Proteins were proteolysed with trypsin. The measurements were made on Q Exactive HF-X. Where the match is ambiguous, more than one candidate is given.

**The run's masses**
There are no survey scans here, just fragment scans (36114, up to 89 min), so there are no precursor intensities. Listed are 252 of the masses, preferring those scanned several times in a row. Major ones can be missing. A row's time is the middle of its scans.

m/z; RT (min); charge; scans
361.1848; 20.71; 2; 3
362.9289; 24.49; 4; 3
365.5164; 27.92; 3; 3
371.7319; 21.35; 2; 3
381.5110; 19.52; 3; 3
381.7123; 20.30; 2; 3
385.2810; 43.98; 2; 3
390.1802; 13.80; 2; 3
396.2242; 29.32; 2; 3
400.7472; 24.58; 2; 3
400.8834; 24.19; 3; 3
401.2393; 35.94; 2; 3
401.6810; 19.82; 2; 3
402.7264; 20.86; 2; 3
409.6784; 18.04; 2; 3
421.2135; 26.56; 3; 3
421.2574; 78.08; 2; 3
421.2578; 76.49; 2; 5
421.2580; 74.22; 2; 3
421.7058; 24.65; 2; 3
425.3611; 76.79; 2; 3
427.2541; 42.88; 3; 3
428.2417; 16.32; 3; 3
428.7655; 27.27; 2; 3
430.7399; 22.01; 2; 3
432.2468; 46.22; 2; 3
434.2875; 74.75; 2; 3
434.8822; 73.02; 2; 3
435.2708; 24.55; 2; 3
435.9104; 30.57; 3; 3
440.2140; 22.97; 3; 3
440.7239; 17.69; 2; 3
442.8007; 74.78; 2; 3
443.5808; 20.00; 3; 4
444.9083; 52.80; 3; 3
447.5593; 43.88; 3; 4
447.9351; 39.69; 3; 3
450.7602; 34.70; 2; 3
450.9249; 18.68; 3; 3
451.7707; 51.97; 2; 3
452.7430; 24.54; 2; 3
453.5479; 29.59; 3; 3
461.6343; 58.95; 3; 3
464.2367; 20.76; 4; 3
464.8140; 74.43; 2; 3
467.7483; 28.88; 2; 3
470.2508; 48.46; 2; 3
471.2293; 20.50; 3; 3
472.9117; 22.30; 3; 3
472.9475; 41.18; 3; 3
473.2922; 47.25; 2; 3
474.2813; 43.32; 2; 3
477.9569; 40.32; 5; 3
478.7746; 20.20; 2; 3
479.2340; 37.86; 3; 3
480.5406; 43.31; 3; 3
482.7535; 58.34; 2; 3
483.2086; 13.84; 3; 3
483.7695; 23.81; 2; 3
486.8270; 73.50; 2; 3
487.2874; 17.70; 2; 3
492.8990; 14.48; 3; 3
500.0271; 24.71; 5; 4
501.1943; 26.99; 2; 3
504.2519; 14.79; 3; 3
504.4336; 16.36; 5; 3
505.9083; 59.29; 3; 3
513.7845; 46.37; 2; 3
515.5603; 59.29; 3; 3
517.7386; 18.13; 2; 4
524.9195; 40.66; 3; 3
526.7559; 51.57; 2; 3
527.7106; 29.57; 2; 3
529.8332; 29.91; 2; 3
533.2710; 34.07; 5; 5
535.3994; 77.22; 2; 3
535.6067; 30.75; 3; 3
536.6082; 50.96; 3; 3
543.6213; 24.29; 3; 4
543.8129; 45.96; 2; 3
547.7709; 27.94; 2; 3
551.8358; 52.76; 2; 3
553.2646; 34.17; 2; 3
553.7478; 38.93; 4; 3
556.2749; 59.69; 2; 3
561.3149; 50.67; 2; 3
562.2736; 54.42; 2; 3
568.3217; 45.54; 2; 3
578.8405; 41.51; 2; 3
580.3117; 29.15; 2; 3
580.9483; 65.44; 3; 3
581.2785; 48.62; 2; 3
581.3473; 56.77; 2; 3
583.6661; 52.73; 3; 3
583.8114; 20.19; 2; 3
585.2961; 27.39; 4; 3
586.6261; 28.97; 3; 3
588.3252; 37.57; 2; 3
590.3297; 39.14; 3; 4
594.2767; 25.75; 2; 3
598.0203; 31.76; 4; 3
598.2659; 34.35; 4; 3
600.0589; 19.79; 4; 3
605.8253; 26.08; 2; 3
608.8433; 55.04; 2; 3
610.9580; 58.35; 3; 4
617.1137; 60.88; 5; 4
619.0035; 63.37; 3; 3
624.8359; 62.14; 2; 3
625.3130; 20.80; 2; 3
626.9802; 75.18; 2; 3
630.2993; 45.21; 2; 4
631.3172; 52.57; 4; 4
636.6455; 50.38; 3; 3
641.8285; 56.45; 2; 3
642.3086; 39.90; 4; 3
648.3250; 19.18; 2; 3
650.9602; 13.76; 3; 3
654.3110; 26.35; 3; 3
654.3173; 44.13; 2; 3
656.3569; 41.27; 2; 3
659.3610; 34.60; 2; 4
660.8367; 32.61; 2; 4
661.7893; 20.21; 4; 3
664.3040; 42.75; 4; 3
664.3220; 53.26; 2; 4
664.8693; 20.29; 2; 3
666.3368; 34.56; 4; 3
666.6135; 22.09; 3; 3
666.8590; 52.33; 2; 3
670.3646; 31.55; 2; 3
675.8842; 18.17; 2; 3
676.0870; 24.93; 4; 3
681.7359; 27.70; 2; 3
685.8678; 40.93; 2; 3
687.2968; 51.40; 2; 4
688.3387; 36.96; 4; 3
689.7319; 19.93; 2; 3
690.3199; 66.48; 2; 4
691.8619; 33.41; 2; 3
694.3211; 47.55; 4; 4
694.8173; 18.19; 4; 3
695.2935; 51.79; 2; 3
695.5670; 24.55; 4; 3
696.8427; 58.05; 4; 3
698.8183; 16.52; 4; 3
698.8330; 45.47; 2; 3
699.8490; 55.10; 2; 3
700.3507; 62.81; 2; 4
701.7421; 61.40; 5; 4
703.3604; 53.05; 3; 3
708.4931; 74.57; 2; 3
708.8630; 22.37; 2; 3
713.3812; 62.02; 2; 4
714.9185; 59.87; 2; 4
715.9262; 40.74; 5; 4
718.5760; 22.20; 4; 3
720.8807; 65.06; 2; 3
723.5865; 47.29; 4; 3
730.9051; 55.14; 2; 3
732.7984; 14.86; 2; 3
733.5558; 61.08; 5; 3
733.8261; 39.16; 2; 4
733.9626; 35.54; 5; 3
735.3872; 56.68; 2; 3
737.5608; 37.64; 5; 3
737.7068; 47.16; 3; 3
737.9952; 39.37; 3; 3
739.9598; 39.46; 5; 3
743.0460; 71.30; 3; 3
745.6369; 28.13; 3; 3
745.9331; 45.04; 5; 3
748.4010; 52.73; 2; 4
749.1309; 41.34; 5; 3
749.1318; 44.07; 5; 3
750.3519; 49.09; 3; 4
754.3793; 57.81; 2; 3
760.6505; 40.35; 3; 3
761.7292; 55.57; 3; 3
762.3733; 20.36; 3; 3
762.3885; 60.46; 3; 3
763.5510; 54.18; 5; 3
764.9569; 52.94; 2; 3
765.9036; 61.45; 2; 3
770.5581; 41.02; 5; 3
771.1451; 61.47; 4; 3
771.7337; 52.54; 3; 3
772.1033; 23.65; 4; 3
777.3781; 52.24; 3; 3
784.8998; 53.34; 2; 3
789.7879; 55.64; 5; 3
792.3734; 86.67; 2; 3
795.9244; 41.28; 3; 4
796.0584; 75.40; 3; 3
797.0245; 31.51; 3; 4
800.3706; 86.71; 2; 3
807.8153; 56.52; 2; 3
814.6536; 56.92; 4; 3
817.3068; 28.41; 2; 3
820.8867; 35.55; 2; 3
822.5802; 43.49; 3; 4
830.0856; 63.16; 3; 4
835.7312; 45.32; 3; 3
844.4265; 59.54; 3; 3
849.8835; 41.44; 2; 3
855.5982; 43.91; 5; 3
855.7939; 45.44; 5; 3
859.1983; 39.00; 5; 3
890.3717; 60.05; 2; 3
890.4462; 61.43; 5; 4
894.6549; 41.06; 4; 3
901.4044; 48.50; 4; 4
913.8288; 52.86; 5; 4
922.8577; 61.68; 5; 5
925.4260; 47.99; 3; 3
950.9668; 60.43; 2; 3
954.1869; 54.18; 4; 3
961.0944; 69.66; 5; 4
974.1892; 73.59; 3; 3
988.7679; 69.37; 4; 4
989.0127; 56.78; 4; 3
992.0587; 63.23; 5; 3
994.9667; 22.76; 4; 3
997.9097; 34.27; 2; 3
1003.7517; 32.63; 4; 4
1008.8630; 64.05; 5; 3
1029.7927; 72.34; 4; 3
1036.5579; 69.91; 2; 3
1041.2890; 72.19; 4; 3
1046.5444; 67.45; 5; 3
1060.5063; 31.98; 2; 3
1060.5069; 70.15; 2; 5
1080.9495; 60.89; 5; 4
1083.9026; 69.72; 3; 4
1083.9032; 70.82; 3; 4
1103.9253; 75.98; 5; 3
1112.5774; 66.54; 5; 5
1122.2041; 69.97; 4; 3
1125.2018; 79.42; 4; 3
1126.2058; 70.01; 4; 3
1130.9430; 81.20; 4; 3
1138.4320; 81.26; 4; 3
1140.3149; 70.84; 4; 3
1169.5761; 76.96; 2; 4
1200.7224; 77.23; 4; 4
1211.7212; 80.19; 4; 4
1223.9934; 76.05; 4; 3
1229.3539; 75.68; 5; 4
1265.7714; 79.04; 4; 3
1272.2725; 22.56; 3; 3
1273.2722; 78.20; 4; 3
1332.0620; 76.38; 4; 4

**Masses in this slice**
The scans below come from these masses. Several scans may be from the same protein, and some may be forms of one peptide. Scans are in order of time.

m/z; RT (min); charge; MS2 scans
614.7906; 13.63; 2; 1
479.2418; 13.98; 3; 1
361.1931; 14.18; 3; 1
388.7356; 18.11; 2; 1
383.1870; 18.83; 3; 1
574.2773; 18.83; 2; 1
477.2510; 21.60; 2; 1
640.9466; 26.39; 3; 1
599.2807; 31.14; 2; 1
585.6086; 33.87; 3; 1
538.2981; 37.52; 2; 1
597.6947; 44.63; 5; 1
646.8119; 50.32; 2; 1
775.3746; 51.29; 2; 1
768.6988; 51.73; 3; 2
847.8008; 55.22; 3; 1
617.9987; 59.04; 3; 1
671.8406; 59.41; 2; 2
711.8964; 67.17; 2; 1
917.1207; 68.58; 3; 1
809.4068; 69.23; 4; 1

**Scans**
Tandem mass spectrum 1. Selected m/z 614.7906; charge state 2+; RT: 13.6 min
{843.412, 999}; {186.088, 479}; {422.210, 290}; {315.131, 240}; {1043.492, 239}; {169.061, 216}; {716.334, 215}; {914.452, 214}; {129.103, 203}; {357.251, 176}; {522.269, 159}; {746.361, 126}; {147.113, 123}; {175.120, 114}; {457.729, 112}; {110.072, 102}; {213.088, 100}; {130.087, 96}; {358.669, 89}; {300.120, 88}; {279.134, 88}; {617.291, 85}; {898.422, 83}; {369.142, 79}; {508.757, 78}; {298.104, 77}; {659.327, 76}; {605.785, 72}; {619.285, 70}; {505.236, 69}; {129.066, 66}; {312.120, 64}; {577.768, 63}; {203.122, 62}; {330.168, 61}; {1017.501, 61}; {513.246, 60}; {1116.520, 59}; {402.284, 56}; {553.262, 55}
Assigned peaks:
m/z 843.412: y7
m/z 186.088: b2
m/z 422.210: y7^2
m/z 315.131: b3
m/z 1043.492: y9
m/z 169.061: b2-NH3
m/z 914.452: y8
m/z 522.269: y4
m/z 746.361: y6
m/z 457.729: y8^2
m/z 110.072: immonium H
m/z 279.134: y2
m/z 369.142: b4-NH3
m/z 298.104: b3-NH3
m/z 659.327: y5
m/z 605.785: prec-H2O^2
m/z 577.768: y10-NH3^2
m/z 330.168: y5^2
m/z 513.246: y9-H2O^2
Possible peptides:
1. GQEAPSHSRPY [secure, 99%]

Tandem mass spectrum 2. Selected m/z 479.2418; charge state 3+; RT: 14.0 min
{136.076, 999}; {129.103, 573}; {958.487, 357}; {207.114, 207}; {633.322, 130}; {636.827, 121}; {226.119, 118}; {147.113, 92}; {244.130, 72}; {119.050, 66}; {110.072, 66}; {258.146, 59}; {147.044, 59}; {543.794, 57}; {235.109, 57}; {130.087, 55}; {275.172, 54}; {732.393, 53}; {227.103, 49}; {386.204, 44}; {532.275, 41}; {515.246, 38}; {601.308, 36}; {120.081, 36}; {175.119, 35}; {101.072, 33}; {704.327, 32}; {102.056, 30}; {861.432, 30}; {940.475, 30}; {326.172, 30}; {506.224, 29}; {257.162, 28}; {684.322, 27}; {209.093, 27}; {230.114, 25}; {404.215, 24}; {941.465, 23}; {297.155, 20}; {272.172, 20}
Assigned peaks:
m/z 136.076: immonium Y
m/z 129.103: y1-H2O
m/z 958.487: y8
m/z 207.114: a2
m/z 633.322: y5
m/z 636.827: y11^2
m/z 147.113: y1
m/z 244.130: internal-DK
m/z 258.146: y2-NH3
m/z 543.794: y9^2
m/z 235.109: b2
m/z 130.087: y1-NH3
m/z 275.172: y2
m/z 732.393: y6
m/z 227.103: internal-PE
m/z 386.204: y3-H2O
m/z 532.275: y4
m/z 515.246: y4-NH3
m/z 601.308: y10^2
m/z 101.072: immonium Q
m/z 704.327: b6
m/z 102.056: immonium E
m/z 861.432: y7
m/z 940.475: y8-H2O
m/z 326.172: internal-PEV
m/z 257.162: y2-H2O
m/z 684.322: internal-PEVTQE
m/z 209.093: internal-PE-H2O
m/z 230.114: internal-TQ
m/z 404.215: y3
m/z 941.465: y8-NH3
Possible peptides:
1. YADKPEVTQEQK [secure, 99%]

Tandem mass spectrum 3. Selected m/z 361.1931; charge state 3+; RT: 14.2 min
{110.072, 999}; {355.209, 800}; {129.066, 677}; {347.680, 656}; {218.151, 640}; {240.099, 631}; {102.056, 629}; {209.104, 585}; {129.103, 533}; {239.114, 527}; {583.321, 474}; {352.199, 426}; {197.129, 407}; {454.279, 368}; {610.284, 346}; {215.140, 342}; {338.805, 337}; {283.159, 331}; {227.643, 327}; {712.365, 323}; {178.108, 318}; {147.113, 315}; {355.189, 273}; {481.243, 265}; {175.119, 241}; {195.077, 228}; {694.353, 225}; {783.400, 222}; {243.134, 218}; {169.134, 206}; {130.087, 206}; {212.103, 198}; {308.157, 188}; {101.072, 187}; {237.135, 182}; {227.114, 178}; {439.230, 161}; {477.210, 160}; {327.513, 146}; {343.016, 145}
Assigned peaks:
m/z 110.072: immonium H
m/z 355.209: y3
m/z 347.680: y6-H2O^2
m/z 218.151: y2
m/z 240.099: b2-NH3
m/z 102.056: immonium E
m/z 209.104: internal-HA
m/z 129.103: y1-H2O
m/z 239.114: b2-H2O
m/z 583.321: y5
m/z 352.199: b3-H2O
m/z 454.279: y4
m/z 610.284: b5-H2O
m/z 215.140: internal-LE-CO
m/z 283.159: y5-H2O^2
m/z 227.643: y4^2
m/z 712.365: y6
m/z 178.108: y3^2
m/z 147.113: y1
m/z 355.189: prec-H2O^3
m/z 481.243: b4-H2O
m/z 694.353: y6-H2O
m/z 243.134: internal-LE
m/z 130.087: y1-NH3
m/z 101.072: a1
m/z 237.135: internal-VH
Possible peptides:
1. QQLEEVHAK [secure, 99%]

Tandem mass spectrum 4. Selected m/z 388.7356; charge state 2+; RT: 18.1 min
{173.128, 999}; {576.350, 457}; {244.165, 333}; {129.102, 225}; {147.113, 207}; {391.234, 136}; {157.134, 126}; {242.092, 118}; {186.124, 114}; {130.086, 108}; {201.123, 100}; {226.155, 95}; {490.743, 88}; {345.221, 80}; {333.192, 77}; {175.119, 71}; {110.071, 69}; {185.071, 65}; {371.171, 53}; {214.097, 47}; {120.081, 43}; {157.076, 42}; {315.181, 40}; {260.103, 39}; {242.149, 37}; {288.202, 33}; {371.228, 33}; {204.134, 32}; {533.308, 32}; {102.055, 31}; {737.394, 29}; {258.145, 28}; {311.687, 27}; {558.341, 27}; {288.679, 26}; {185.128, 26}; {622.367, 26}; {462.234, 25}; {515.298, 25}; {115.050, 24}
Assigned peaks:
m/z 244.165: y2
m/z 129.102: y1-H2O
m/z 147.113: y1
m/z 130.086: y1-NH3
m/z 226.155: y2-H2O
m/z 120.081: immonium F
m/z 533.308: b5
m/z 515.298: b5-H2O
Possible peptides:
1. KIFSGPK [outside chance, 25%]
2. KISGFPK [outside chance, 20%]
3. KLSGFPK [outside chance, 20%]

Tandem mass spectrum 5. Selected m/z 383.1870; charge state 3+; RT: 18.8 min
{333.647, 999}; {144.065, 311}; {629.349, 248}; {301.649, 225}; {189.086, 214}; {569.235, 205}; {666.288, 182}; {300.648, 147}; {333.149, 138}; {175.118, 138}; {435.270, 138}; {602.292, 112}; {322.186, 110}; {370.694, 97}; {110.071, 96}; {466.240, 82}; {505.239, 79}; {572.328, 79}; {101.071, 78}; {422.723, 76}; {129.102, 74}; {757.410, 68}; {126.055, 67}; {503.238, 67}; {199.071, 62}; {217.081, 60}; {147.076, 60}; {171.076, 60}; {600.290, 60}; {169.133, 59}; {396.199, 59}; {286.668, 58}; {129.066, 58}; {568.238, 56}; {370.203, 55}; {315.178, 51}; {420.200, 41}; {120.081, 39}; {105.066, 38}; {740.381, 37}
Assigned peaks:
m/z 629.349: y5
m/z 189.086: a2
m/z 175.118: y1
m/z 435.270: y3
m/z 322.186: y2
m/z 370.694: y6-NH3^2
m/z 110.071: immonium H
m/z 466.240: y8^2
m/z 572.328: y4
m/z 101.071: immonium Q
m/z 422.723: y7^2
m/z 757.410: y6
m/z 199.071: b2-H2O
m/z 217.081: b2
m/z 286.668: y4^2
m/z 315.178: y5^2
m/z 120.081: immonium F
m/z 740.381: y6-NH3
Possible peptides:
1. DTSSQGHLFR [secure, 99%]

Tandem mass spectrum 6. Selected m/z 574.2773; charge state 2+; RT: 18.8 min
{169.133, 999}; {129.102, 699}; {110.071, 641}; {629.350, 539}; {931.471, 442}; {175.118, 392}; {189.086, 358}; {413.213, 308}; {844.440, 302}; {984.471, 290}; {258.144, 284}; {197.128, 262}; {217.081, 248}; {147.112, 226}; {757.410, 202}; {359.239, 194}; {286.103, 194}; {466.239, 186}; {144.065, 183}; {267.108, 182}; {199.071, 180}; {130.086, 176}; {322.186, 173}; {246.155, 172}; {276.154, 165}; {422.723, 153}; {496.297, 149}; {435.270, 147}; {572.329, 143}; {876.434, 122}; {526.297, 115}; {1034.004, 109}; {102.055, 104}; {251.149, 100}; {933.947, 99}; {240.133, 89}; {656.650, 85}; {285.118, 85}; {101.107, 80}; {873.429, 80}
The same neutral mass as scan 5, at another charge and at about the same time. Recurring here: that scan's y1, y2, y3, y4, y5, y6, y7^2 and y8^2.
Assigned peaks:
m/z 110.071: immonium H
m/z 629.350: y5
m/z 931.471: y8
m/z 175.118: y1
m/z 189.086: a2
m/z 844.440: y7
m/z 217.081: b2
m/z 757.410: y6
m/z 286.103: b3-H2O
m/z 466.239: y8^2
m/z 199.071: b2-H2O
m/z 322.186: y2
m/z 422.723: y7^2
m/z 435.270: y3
m/z 572.329: y4
m/z 251.149: internal-HL
Possible peptides:
1. DTSSQGHLFR [secure, 99%]

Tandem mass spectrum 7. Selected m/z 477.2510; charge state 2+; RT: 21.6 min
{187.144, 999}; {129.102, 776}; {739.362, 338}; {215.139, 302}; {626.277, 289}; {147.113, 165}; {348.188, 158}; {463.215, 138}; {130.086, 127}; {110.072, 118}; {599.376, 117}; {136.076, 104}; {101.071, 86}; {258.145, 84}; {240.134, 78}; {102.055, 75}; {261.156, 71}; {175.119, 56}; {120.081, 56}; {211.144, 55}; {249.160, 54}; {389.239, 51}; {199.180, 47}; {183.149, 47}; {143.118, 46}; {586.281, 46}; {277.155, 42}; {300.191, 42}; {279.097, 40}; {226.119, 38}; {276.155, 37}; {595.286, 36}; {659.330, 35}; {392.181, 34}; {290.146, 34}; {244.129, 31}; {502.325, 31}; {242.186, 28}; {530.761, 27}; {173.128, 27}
Assigned peaks:
m/z 187.144: a2
m/z 129.102: y1-H2O
m/z 739.362: y6
m/z 215.139: b2
m/z 626.277: y5
m/z 147.113: y1
m/z 348.188: y3
m/z 463.215: y4
m/z 130.086: y1-NH3
m/z 136.076: immonium Y
m/z 261.156: y2
m/z 249.160: internal-IY-CO
m/z 277.155: internal-IY
m/z 279.097: internal-YN[+0.9840]
m/z 392.181: internal-IYN[+0.9840]
m/z 244.129: y2-NH3
Possible peptides:
1. TLIYN[+0.9840]SNK [secure, 99%]

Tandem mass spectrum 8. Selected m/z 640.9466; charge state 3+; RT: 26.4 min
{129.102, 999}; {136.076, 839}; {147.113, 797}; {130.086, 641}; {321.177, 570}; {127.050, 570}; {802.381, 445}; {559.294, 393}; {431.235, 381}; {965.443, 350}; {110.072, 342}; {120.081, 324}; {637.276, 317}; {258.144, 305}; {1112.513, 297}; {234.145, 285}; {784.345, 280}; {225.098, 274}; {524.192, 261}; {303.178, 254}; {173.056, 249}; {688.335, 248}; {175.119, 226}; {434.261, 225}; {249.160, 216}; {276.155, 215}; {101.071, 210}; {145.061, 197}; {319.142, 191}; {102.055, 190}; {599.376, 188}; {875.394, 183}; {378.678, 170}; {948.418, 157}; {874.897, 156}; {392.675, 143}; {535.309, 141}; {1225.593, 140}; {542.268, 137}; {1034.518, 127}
Assigned peaks:
m/z 136.076: immonium Y
m/z 802.381: y7
m/z 559.294: y5
m/z 431.235: y4
m/z 965.443: y8
m/z 110.072: immonium H
m/z 120.081: immonium F
m/z 637.276: internal-PEC[+57.0215]HL
m/z 1112.513: y9
m/z 784.345: internal-PEC[+57.0215]HLF
m/z 524.192: internal-PEC[+57.0215]H
m/z 303.178: y3
m/z 173.056: b2
m/z 688.335: y6
m/z 175.119: y1
m/z 101.071: immonium Q
m/z 145.061: a2
m/z 102.055: immonium E
m/z 875.394: y14^2+i
m/z 948.418: y8-NH3
m/z 874.897: y14^2
m/z 1225.593: y10
m/z 542.268: y5-NH3
Possible peptides:
1. GDPEC[+57.0215]HLFYNEQQGAR [secure, 99%]

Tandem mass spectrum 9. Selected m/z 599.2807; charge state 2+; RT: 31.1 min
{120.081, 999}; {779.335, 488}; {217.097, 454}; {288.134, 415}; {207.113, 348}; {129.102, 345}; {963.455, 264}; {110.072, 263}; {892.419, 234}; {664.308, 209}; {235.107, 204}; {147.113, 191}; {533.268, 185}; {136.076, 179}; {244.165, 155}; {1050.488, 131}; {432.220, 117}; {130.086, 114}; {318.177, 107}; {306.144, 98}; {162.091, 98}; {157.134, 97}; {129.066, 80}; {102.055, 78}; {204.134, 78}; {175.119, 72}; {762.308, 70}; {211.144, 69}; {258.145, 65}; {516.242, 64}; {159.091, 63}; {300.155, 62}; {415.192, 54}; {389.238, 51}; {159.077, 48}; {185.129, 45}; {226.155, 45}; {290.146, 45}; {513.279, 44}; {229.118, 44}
Assigned peaks:
m/z 120.081: immonium F
m/z 779.335: y7
m/z 217.097: b2-H2O
m/z 288.134: b3-H2O
m/z 207.113: a2
m/z 129.102: y1-H2O
m/z 963.455: y9
m/z 892.419: y8
m/z 664.308: y6
m/z 235.107: b2
m/z 147.113: y1
m/z 533.268: y5
m/z 1050.488: y10
m/z 432.220: y4
m/z 130.086: y1-NH3
m/z 318.177: y3
m/z 306.144: b3
m/z 157.134: internal-AL-CO
m/z 204.134: y2
m/z 762.308: y7-NH3
m/z 516.242: b5-H2O
m/z 300.155: internal-ALD
m/z 415.192: y4-NH3
m/z 159.077: internal-SA
m/z 185.129: internal-AL
m/z 229.118: internal-LD
Possible peptides:
1. FSALDMTNNGK [secure, 99%]

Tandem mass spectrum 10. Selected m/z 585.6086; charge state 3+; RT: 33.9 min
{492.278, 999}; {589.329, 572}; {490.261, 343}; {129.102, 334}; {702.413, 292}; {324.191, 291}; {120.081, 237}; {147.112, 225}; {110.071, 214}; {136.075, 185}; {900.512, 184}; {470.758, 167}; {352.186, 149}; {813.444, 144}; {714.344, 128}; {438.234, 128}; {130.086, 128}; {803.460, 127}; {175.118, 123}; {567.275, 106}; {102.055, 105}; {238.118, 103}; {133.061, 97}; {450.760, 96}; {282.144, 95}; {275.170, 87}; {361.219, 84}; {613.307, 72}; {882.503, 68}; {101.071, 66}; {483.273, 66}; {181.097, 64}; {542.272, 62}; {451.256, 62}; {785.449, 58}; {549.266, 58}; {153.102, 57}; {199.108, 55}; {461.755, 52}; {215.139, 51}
Assigned peaks:
m/z 129.102: y1-H2O
m/z 120.081: immonium F
m/z 147.112: y1
m/z 110.071: immonium H
m/z 136.075: immonium Y
m/z 714.344: y6
m/z 438.234: y4
m/z 130.086: y1-NH3
m/z 567.275: y5
m/z 102.055: immonium E
m/z 275.170: y3
m/z 613.307: b6
m/z 101.071: immonium Q
m/z 542.272: b5
m/z 549.266: y5-H2O
Possible peptides:
1. GSFHLAEGNQFEYGAK [probable, 90%]

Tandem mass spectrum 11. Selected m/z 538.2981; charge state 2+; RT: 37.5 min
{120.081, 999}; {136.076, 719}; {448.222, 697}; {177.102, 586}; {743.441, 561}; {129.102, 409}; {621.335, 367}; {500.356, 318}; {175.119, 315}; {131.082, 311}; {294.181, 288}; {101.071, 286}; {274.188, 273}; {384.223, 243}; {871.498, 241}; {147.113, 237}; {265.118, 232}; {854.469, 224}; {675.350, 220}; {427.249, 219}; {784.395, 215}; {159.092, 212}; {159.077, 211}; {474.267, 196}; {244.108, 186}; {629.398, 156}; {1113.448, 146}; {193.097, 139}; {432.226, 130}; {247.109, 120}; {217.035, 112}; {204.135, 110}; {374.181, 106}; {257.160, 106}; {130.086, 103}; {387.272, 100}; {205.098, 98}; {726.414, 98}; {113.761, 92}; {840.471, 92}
Assigned peaks:
m/z 120.081: immonium F
m/z 177.102: a2
m/z 743.441: y6
m/z 500.356: y4
m/z 175.119: y1
m/z 101.071: immonium Q
m/z 274.188: y2
m/z 871.498: y7
m/z 854.469: y7-NH3
m/z 427.249: y7-H2O^2
m/z 784.395: b7-H2O
m/z 629.398: y5
m/z 257.160: y2-NH3
m/z 387.272: y3
m/z 205.098: b2
m/z 726.414: y6-NH3
Possible peptides:
1. GFQNELIVR [secure, 99%]

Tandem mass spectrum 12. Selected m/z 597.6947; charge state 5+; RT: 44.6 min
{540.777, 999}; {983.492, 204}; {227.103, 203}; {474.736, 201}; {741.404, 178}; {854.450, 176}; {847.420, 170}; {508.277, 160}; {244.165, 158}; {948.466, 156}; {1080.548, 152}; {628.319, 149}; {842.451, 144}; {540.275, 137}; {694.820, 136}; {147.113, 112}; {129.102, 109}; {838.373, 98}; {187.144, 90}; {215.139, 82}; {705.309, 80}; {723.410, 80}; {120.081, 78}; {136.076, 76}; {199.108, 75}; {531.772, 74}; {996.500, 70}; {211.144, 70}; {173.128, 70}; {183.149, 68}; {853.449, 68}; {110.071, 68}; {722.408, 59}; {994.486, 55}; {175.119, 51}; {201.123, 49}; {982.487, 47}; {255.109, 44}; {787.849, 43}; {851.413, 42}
Assigned peaks:
m/z 847.420: y6
m/z 694.820: y10^2
m/z 838.373: y13^2
m/z 187.144: a2
m/z 215.139: b2
m/z 120.081: immonium F
m/z 136.076: immonium Y
m/z 996.500: b9
m/z 110.071: immonium H
m/z 994.486: y7
m/z 175.119: y1
m/z 787.849: y12^2
Possible peptides:
1. LTESEHTVVLTVTGEPC[+57.0215]HFPFQYHR [probable, 90%]

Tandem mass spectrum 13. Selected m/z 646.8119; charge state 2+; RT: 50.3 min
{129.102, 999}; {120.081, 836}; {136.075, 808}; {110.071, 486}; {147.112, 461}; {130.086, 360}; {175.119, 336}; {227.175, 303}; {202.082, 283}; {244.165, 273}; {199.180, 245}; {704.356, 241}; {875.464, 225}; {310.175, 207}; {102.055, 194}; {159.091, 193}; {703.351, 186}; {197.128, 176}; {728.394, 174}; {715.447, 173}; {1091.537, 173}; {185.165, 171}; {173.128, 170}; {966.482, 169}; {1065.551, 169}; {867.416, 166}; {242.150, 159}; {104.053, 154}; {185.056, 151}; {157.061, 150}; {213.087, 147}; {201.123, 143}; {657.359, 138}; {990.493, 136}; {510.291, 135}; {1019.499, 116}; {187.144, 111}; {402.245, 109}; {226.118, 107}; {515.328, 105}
Assigned peaks:
m/z 129.102: y1-H2O
m/z 120.081: immonium F
m/z 136.075: immonium Y
m/z 147.112: y1
m/z 130.086: y1-NH3
m/z 202.082: b2
m/z 875.464: y7
m/z 310.175: y2
m/z 728.394: y6
m/z 1091.537: y9
m/z 173.128: internal-SL-CO
m/z 185.056: b2-NH3
m/z 201.123: internal-SL
m/z 657.359: y5
m/z 990.493: y8
m/z 510.291: y4
Possible peptides:
1. SNTDFAFSLYK [secure, 99%]

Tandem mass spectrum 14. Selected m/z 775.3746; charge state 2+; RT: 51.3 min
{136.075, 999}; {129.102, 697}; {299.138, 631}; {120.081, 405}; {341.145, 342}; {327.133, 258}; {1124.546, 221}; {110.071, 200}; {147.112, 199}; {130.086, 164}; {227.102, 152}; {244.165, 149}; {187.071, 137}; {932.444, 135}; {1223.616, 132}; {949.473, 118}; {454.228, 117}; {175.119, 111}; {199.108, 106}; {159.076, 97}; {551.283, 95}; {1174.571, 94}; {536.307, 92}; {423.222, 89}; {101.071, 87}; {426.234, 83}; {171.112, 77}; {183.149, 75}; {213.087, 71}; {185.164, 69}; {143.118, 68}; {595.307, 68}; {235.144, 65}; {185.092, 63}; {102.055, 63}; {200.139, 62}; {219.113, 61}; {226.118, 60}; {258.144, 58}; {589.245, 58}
Assigned peaks:
m/z 136.075: immonium Y
m/z 129.102: y1-H2O
m/z 299.138: a2
m/z 120.081: immonium F
m/z 327.133: b2
m/z 1124.546: y10
m/z 147.112: y1
m/z 130.086: y1-NH3
m/z 1223.616: y11
m/z 536.307: y4
m/z 423.222: y3
m/z 426.234: y7^2
m/z 102.055: immonium E
m/z 258.144: y2-H2O
Possible peptides:
1. YYVGDTTDVLFEK [secure, 99%]

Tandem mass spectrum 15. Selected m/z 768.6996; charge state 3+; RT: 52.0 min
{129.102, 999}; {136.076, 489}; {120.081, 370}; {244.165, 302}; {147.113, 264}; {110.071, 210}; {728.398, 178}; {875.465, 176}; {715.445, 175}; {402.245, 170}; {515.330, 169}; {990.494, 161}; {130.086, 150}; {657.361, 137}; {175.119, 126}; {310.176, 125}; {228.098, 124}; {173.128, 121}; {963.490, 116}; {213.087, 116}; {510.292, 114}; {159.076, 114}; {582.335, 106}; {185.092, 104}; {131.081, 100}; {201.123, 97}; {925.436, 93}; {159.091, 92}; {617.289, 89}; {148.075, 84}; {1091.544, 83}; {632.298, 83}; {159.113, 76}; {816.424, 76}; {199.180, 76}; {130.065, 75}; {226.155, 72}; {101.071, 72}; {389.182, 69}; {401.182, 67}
Compared with scan 13, this peptide measures about 1011.47 Da heavier. Recurring here: that scan's y1, y2, y4, y5, y6, y7, y8 and y9.
Assigned peaks:
m/z 129.102: y1-H2O
m/z 136.076: immonium Y
m/z 120.081: immonium F
m/z 147.113: y1
m/z 110.071: immonium H
m/z 728.398: y6
m/z 875.465: y7
m/z 990.494: y8
m/z 130.086: y1-NH3
m/z 657.361: y5
m/z 310.176: y2
m/z 228.098: b3-H2O
m/z 173.128: internal-SL-CO
m/z 510.292: y4
m/z 159.076: b2
m/z 131.081: a2
m/z 201.123: internal-SL
m/z 925.436: b10
m/z 1091.544: y9
Possible peptides:
1. GTSVDGHSLASSNTDFAFSLYK [probable, 90%]

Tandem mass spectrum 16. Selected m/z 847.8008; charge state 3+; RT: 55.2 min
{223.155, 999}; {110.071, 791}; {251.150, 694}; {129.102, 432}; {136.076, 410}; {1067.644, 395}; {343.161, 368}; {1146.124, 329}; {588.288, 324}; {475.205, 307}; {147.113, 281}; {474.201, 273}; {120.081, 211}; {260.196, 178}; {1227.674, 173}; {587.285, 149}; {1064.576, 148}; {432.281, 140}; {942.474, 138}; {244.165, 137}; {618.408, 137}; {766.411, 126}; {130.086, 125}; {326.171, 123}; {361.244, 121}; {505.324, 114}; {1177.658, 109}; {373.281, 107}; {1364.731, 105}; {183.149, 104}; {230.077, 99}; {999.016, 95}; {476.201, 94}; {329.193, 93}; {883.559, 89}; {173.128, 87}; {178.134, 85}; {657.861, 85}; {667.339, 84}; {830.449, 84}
Assigned peaks:
m/z 223.155: a2
m/z 110.071: immonium H
m/z 251.150: b2
m/z 129.102: y1-H2O
m/z 1067.644: y10
m/z 1146.124: y22^2
m/z 147.113: y1
m/z 260.196: y2
m/z 1227.674: y11
m/z 1064.576: b11
m/z 432.281: y4
m/z 942.474: b18^2
m/z 766.411: b7
m/z 130.086: y1-NH3
m/z 361.244: y3
m/z 1177.658: b12
m/z 1364.731: y12
m/z 999.016: b19^2
m/z 883.559: y8
m/z 657.861: b13^2
m/z 667.339: b6
Possible peptides:
1. HISSLEVIGAGLHC[+57.0215]PSPQLIATLK [secure, 99%]

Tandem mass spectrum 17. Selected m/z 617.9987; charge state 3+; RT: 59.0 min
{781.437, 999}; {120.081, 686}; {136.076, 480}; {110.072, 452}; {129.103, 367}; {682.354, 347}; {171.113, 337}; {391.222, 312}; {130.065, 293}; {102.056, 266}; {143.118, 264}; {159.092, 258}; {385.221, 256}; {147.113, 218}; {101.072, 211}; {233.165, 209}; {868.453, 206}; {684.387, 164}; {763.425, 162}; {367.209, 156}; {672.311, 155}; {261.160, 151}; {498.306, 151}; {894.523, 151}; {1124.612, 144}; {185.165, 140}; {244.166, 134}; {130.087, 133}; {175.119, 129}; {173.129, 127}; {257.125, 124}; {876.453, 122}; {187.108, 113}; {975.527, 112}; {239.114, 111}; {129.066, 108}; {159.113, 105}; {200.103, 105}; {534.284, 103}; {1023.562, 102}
Assigned peaks:
m/z 781.437: y6
m/z 110.072: immonium H
m/z 129.103: y1-H2O
m/z 171.113: b2
m/z 391.222: y6^2
m/z 102.056: immonium E
m/z 143.118: a2
m/z 159.092: immonium W
m/z 385.221: y3
m/z 147.113: y1
m/z 101.072: immonium Q
m/z 684.387: y5
m/z 763.425: y6-H2O
m/z 367.209: y3-H2O
m/z 498.306: y4
m/z 894.523: y7
m/z 1124.612: y9
m/z 130.087: y1-NH3
m/z 257.125: internal-GAQ
m/z 239.114: internal-HT
m/z 129.066: internal-GA
m/z 200.103: internal-AQ
m/z 534.284: internal-PWLH
m/z 1023.562: y8
Possible peptides:
1. LGAQATWTELPWLHTK [secure, 99%]

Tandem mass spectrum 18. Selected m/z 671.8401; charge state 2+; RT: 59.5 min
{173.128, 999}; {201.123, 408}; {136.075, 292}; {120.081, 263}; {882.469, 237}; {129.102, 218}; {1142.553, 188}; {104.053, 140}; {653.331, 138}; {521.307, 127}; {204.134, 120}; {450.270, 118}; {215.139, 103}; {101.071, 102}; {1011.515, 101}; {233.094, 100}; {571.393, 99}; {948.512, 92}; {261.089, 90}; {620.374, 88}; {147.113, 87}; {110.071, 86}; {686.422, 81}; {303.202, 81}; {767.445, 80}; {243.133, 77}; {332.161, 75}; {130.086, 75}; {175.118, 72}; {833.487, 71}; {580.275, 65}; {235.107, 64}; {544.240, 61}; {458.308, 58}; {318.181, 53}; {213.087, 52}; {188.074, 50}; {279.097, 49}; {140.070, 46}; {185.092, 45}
Assigned peaks:
m/z 173.128: a2
m/z 201.123: b2
m/z 120.081: immonium F
m/z 882.469: y8
m/z 129.102: y1-H2O
m/z 1142.553: y10
m/z 104.053: immonium M
m/z 521.307: y5
m/z 204.134: y2
m/z 450.270: y4
m/z 1011.515: y9
m/z 233.094: internal-ME-CO
m/z 261.089: internal-ME
m/z 620.374: y6
m/z 147.113: y1
m/z 303.202: y3
m/z 767.445: y7
m/z 332.161: b3
m/z 130.086: y1-NH3
m/z 318.181: internal-FVA
Possible peptides:
1. TVMEN[+0.9840]FVAFVGK [secure, 99%]

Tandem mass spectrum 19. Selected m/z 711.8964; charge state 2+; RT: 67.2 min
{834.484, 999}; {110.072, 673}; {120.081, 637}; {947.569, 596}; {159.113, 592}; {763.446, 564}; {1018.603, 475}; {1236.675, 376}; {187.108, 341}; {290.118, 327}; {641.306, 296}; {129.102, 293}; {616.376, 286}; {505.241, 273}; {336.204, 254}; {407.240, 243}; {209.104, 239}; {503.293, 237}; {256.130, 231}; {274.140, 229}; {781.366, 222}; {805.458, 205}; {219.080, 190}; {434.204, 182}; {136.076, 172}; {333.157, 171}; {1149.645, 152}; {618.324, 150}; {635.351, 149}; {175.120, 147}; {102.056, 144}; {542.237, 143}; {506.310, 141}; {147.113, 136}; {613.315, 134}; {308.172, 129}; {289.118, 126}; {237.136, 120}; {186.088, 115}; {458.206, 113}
Assigned peaks:
m/z 834.484: y8
m/z 120.081: immonium F
m/z 947.569: y9
m/z 159.113: a2
m/z 763.446: y7
m/z 1018.603: y10
m/z 1236.675: y12
m/z 187.108: b2
m/z 290.118: internal-SMA
m/z 616.376: y6
m/z 503.293: y5
m/z 256.130: b3-H2O
m/z 274.140: b3
m/z 219.080: internal-SM
m/z 1149.645: y11
m/z 175.120: y1
m/z 458.206: b5-H2O
Possible peptides:
1. SVSMALAFLSLGAR [secure, 99%]

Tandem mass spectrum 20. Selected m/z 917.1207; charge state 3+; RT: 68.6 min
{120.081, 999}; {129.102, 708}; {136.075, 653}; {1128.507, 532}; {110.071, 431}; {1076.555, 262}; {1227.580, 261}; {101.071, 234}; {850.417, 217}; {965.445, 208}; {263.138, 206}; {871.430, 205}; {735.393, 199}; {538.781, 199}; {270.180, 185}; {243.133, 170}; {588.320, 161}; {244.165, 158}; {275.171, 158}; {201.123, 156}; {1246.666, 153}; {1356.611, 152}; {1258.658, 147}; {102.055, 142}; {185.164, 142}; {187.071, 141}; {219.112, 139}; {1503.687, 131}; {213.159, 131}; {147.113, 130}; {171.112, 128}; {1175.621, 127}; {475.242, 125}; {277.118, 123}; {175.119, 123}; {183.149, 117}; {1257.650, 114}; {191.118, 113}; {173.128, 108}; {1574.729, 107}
Assigned peaks:
m/z 120.081: immonium F
m/z 136.075: immonium Y
m/z 1128.507: y8
m/z 110.071: immonium H
m/z 1076.555: b10
m/z 1227.580: y9
m/z 101.071: immonium Q
m/z 850.417: y6
m/z 965.445: y7
m/z 263.138: internal-VY
m/z 735.393: y5
m/z 538.781: b10^2
m/z 243.133: b2
m/z 588.320: y4
m/z 1246.666: b12
m/z 1356.611: y10
m/z 102.055: immonium E
m/z 185.164: internal-LV-CO
m/z 219.112: internal-AF
m/z 1503.687: y11
m/z 213.159: internal-LV
m/z 171.112: internal-AV
m/z 1175.621: b11
m/z 475.242: y3
m/z 277.118: internal-FE
m/z 175.119: y1
m/z 191.118: internal-AF-CO
m/z 1574.729: y12
Possible peptides:
1. LELVHQGPMAVAFEVYDDFLHYR [secure, 99%]

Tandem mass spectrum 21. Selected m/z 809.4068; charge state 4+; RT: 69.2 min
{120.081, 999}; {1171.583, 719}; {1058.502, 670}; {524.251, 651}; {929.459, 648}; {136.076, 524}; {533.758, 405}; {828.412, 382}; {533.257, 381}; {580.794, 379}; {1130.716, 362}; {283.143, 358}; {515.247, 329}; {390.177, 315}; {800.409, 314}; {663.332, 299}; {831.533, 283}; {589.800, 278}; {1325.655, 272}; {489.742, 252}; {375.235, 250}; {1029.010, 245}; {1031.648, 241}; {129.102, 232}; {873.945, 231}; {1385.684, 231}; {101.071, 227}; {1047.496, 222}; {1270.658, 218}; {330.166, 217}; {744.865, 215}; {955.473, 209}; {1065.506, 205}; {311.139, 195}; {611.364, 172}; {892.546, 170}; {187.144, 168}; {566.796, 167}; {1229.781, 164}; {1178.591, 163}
Assigned peaks:
m/z 120.081: immonium F
m/z 1171.583: y10
m/z 1058.502: y9
m/z 524.251: b10-H2O^2
m/z 929.459: y8
m/z 136.076: immonium Y
m/z 533.758: b10^2+i
m/z 828.412: y7
m/z 533.257: b10^2
m/z 580.794: b11-H2O^2
m/z 283.143: internal-FY-CO
m/z 800.409: y14^2
m/z 663.332: b12^2
m/z 589.800: b11^2
m/z 1325.655: b12
m/z 489.742: b9^2
m/z 375.235: y3
m/z 1029.010: y17^2
m/z 873.945: y15^2
m/z 1385.684: y12
m/z 101.071: immonium Q
m/z 1047.496: b10-H2O
m/z 1270.658: y11
m/z 330.166: internal-TLD
m/z 744.865: b13^2
m/z 955.473: y16^2
m/z 1065.506: b10
m/z 311.139: internal-FY
m/z 611.364: y5
m/z 1178.591: b11
Possible peptides:
1. EHRQEAGLGSLFYFTLDVLETGC[+57.0215]HVLSR [secure, 99%]
Further peaks fit a co-eluting peptide: NFQVVSIPTLILFK [z=2] - b3 390.177, y7 831.533, y9 1031.648, y10 1130.716, y11 1229.781

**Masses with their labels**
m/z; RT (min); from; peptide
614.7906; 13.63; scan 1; GQEAPSHSRPY
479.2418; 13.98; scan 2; YADKPEVTQEQK
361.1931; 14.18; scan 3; QQLEEVHAK
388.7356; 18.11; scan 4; KIFSGPK (only a guess)
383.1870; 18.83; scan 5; DTSSQGHLFR
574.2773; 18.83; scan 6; DTSSQGHLFR
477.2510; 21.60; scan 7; TLIYN[+0.9840]SNK
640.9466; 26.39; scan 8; GDPEC[+57.0215]HLFYNEQQGAR
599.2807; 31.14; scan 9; FSALDMTNNGK
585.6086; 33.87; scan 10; GSFHLAEGNQFEYGAK
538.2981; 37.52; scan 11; GFQNELIVR
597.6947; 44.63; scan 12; LTESEHTVVLTVTGEPC[+57.0215]HFPFQYHR
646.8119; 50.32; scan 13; SNTDFAFSLYK
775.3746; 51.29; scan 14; YYVGDTTDVLFEK
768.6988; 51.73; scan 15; GTSVDGHSLASSNTDFAFSLYK
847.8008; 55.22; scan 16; HISSLEVIGAGLHC[+57.0215]PSPQLIATLK
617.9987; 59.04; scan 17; LGAQATWTELPWLHTK
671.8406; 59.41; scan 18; TVMEN[+0.9840]FVAFVGK
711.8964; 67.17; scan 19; SVSMALAFLSLGAR
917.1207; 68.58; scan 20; LELVHQGPMAVAFEVYDDFLHYR
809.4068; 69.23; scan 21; EHRQEAGLGSLFYFTLDVLETGC[+57.0215]HVLSR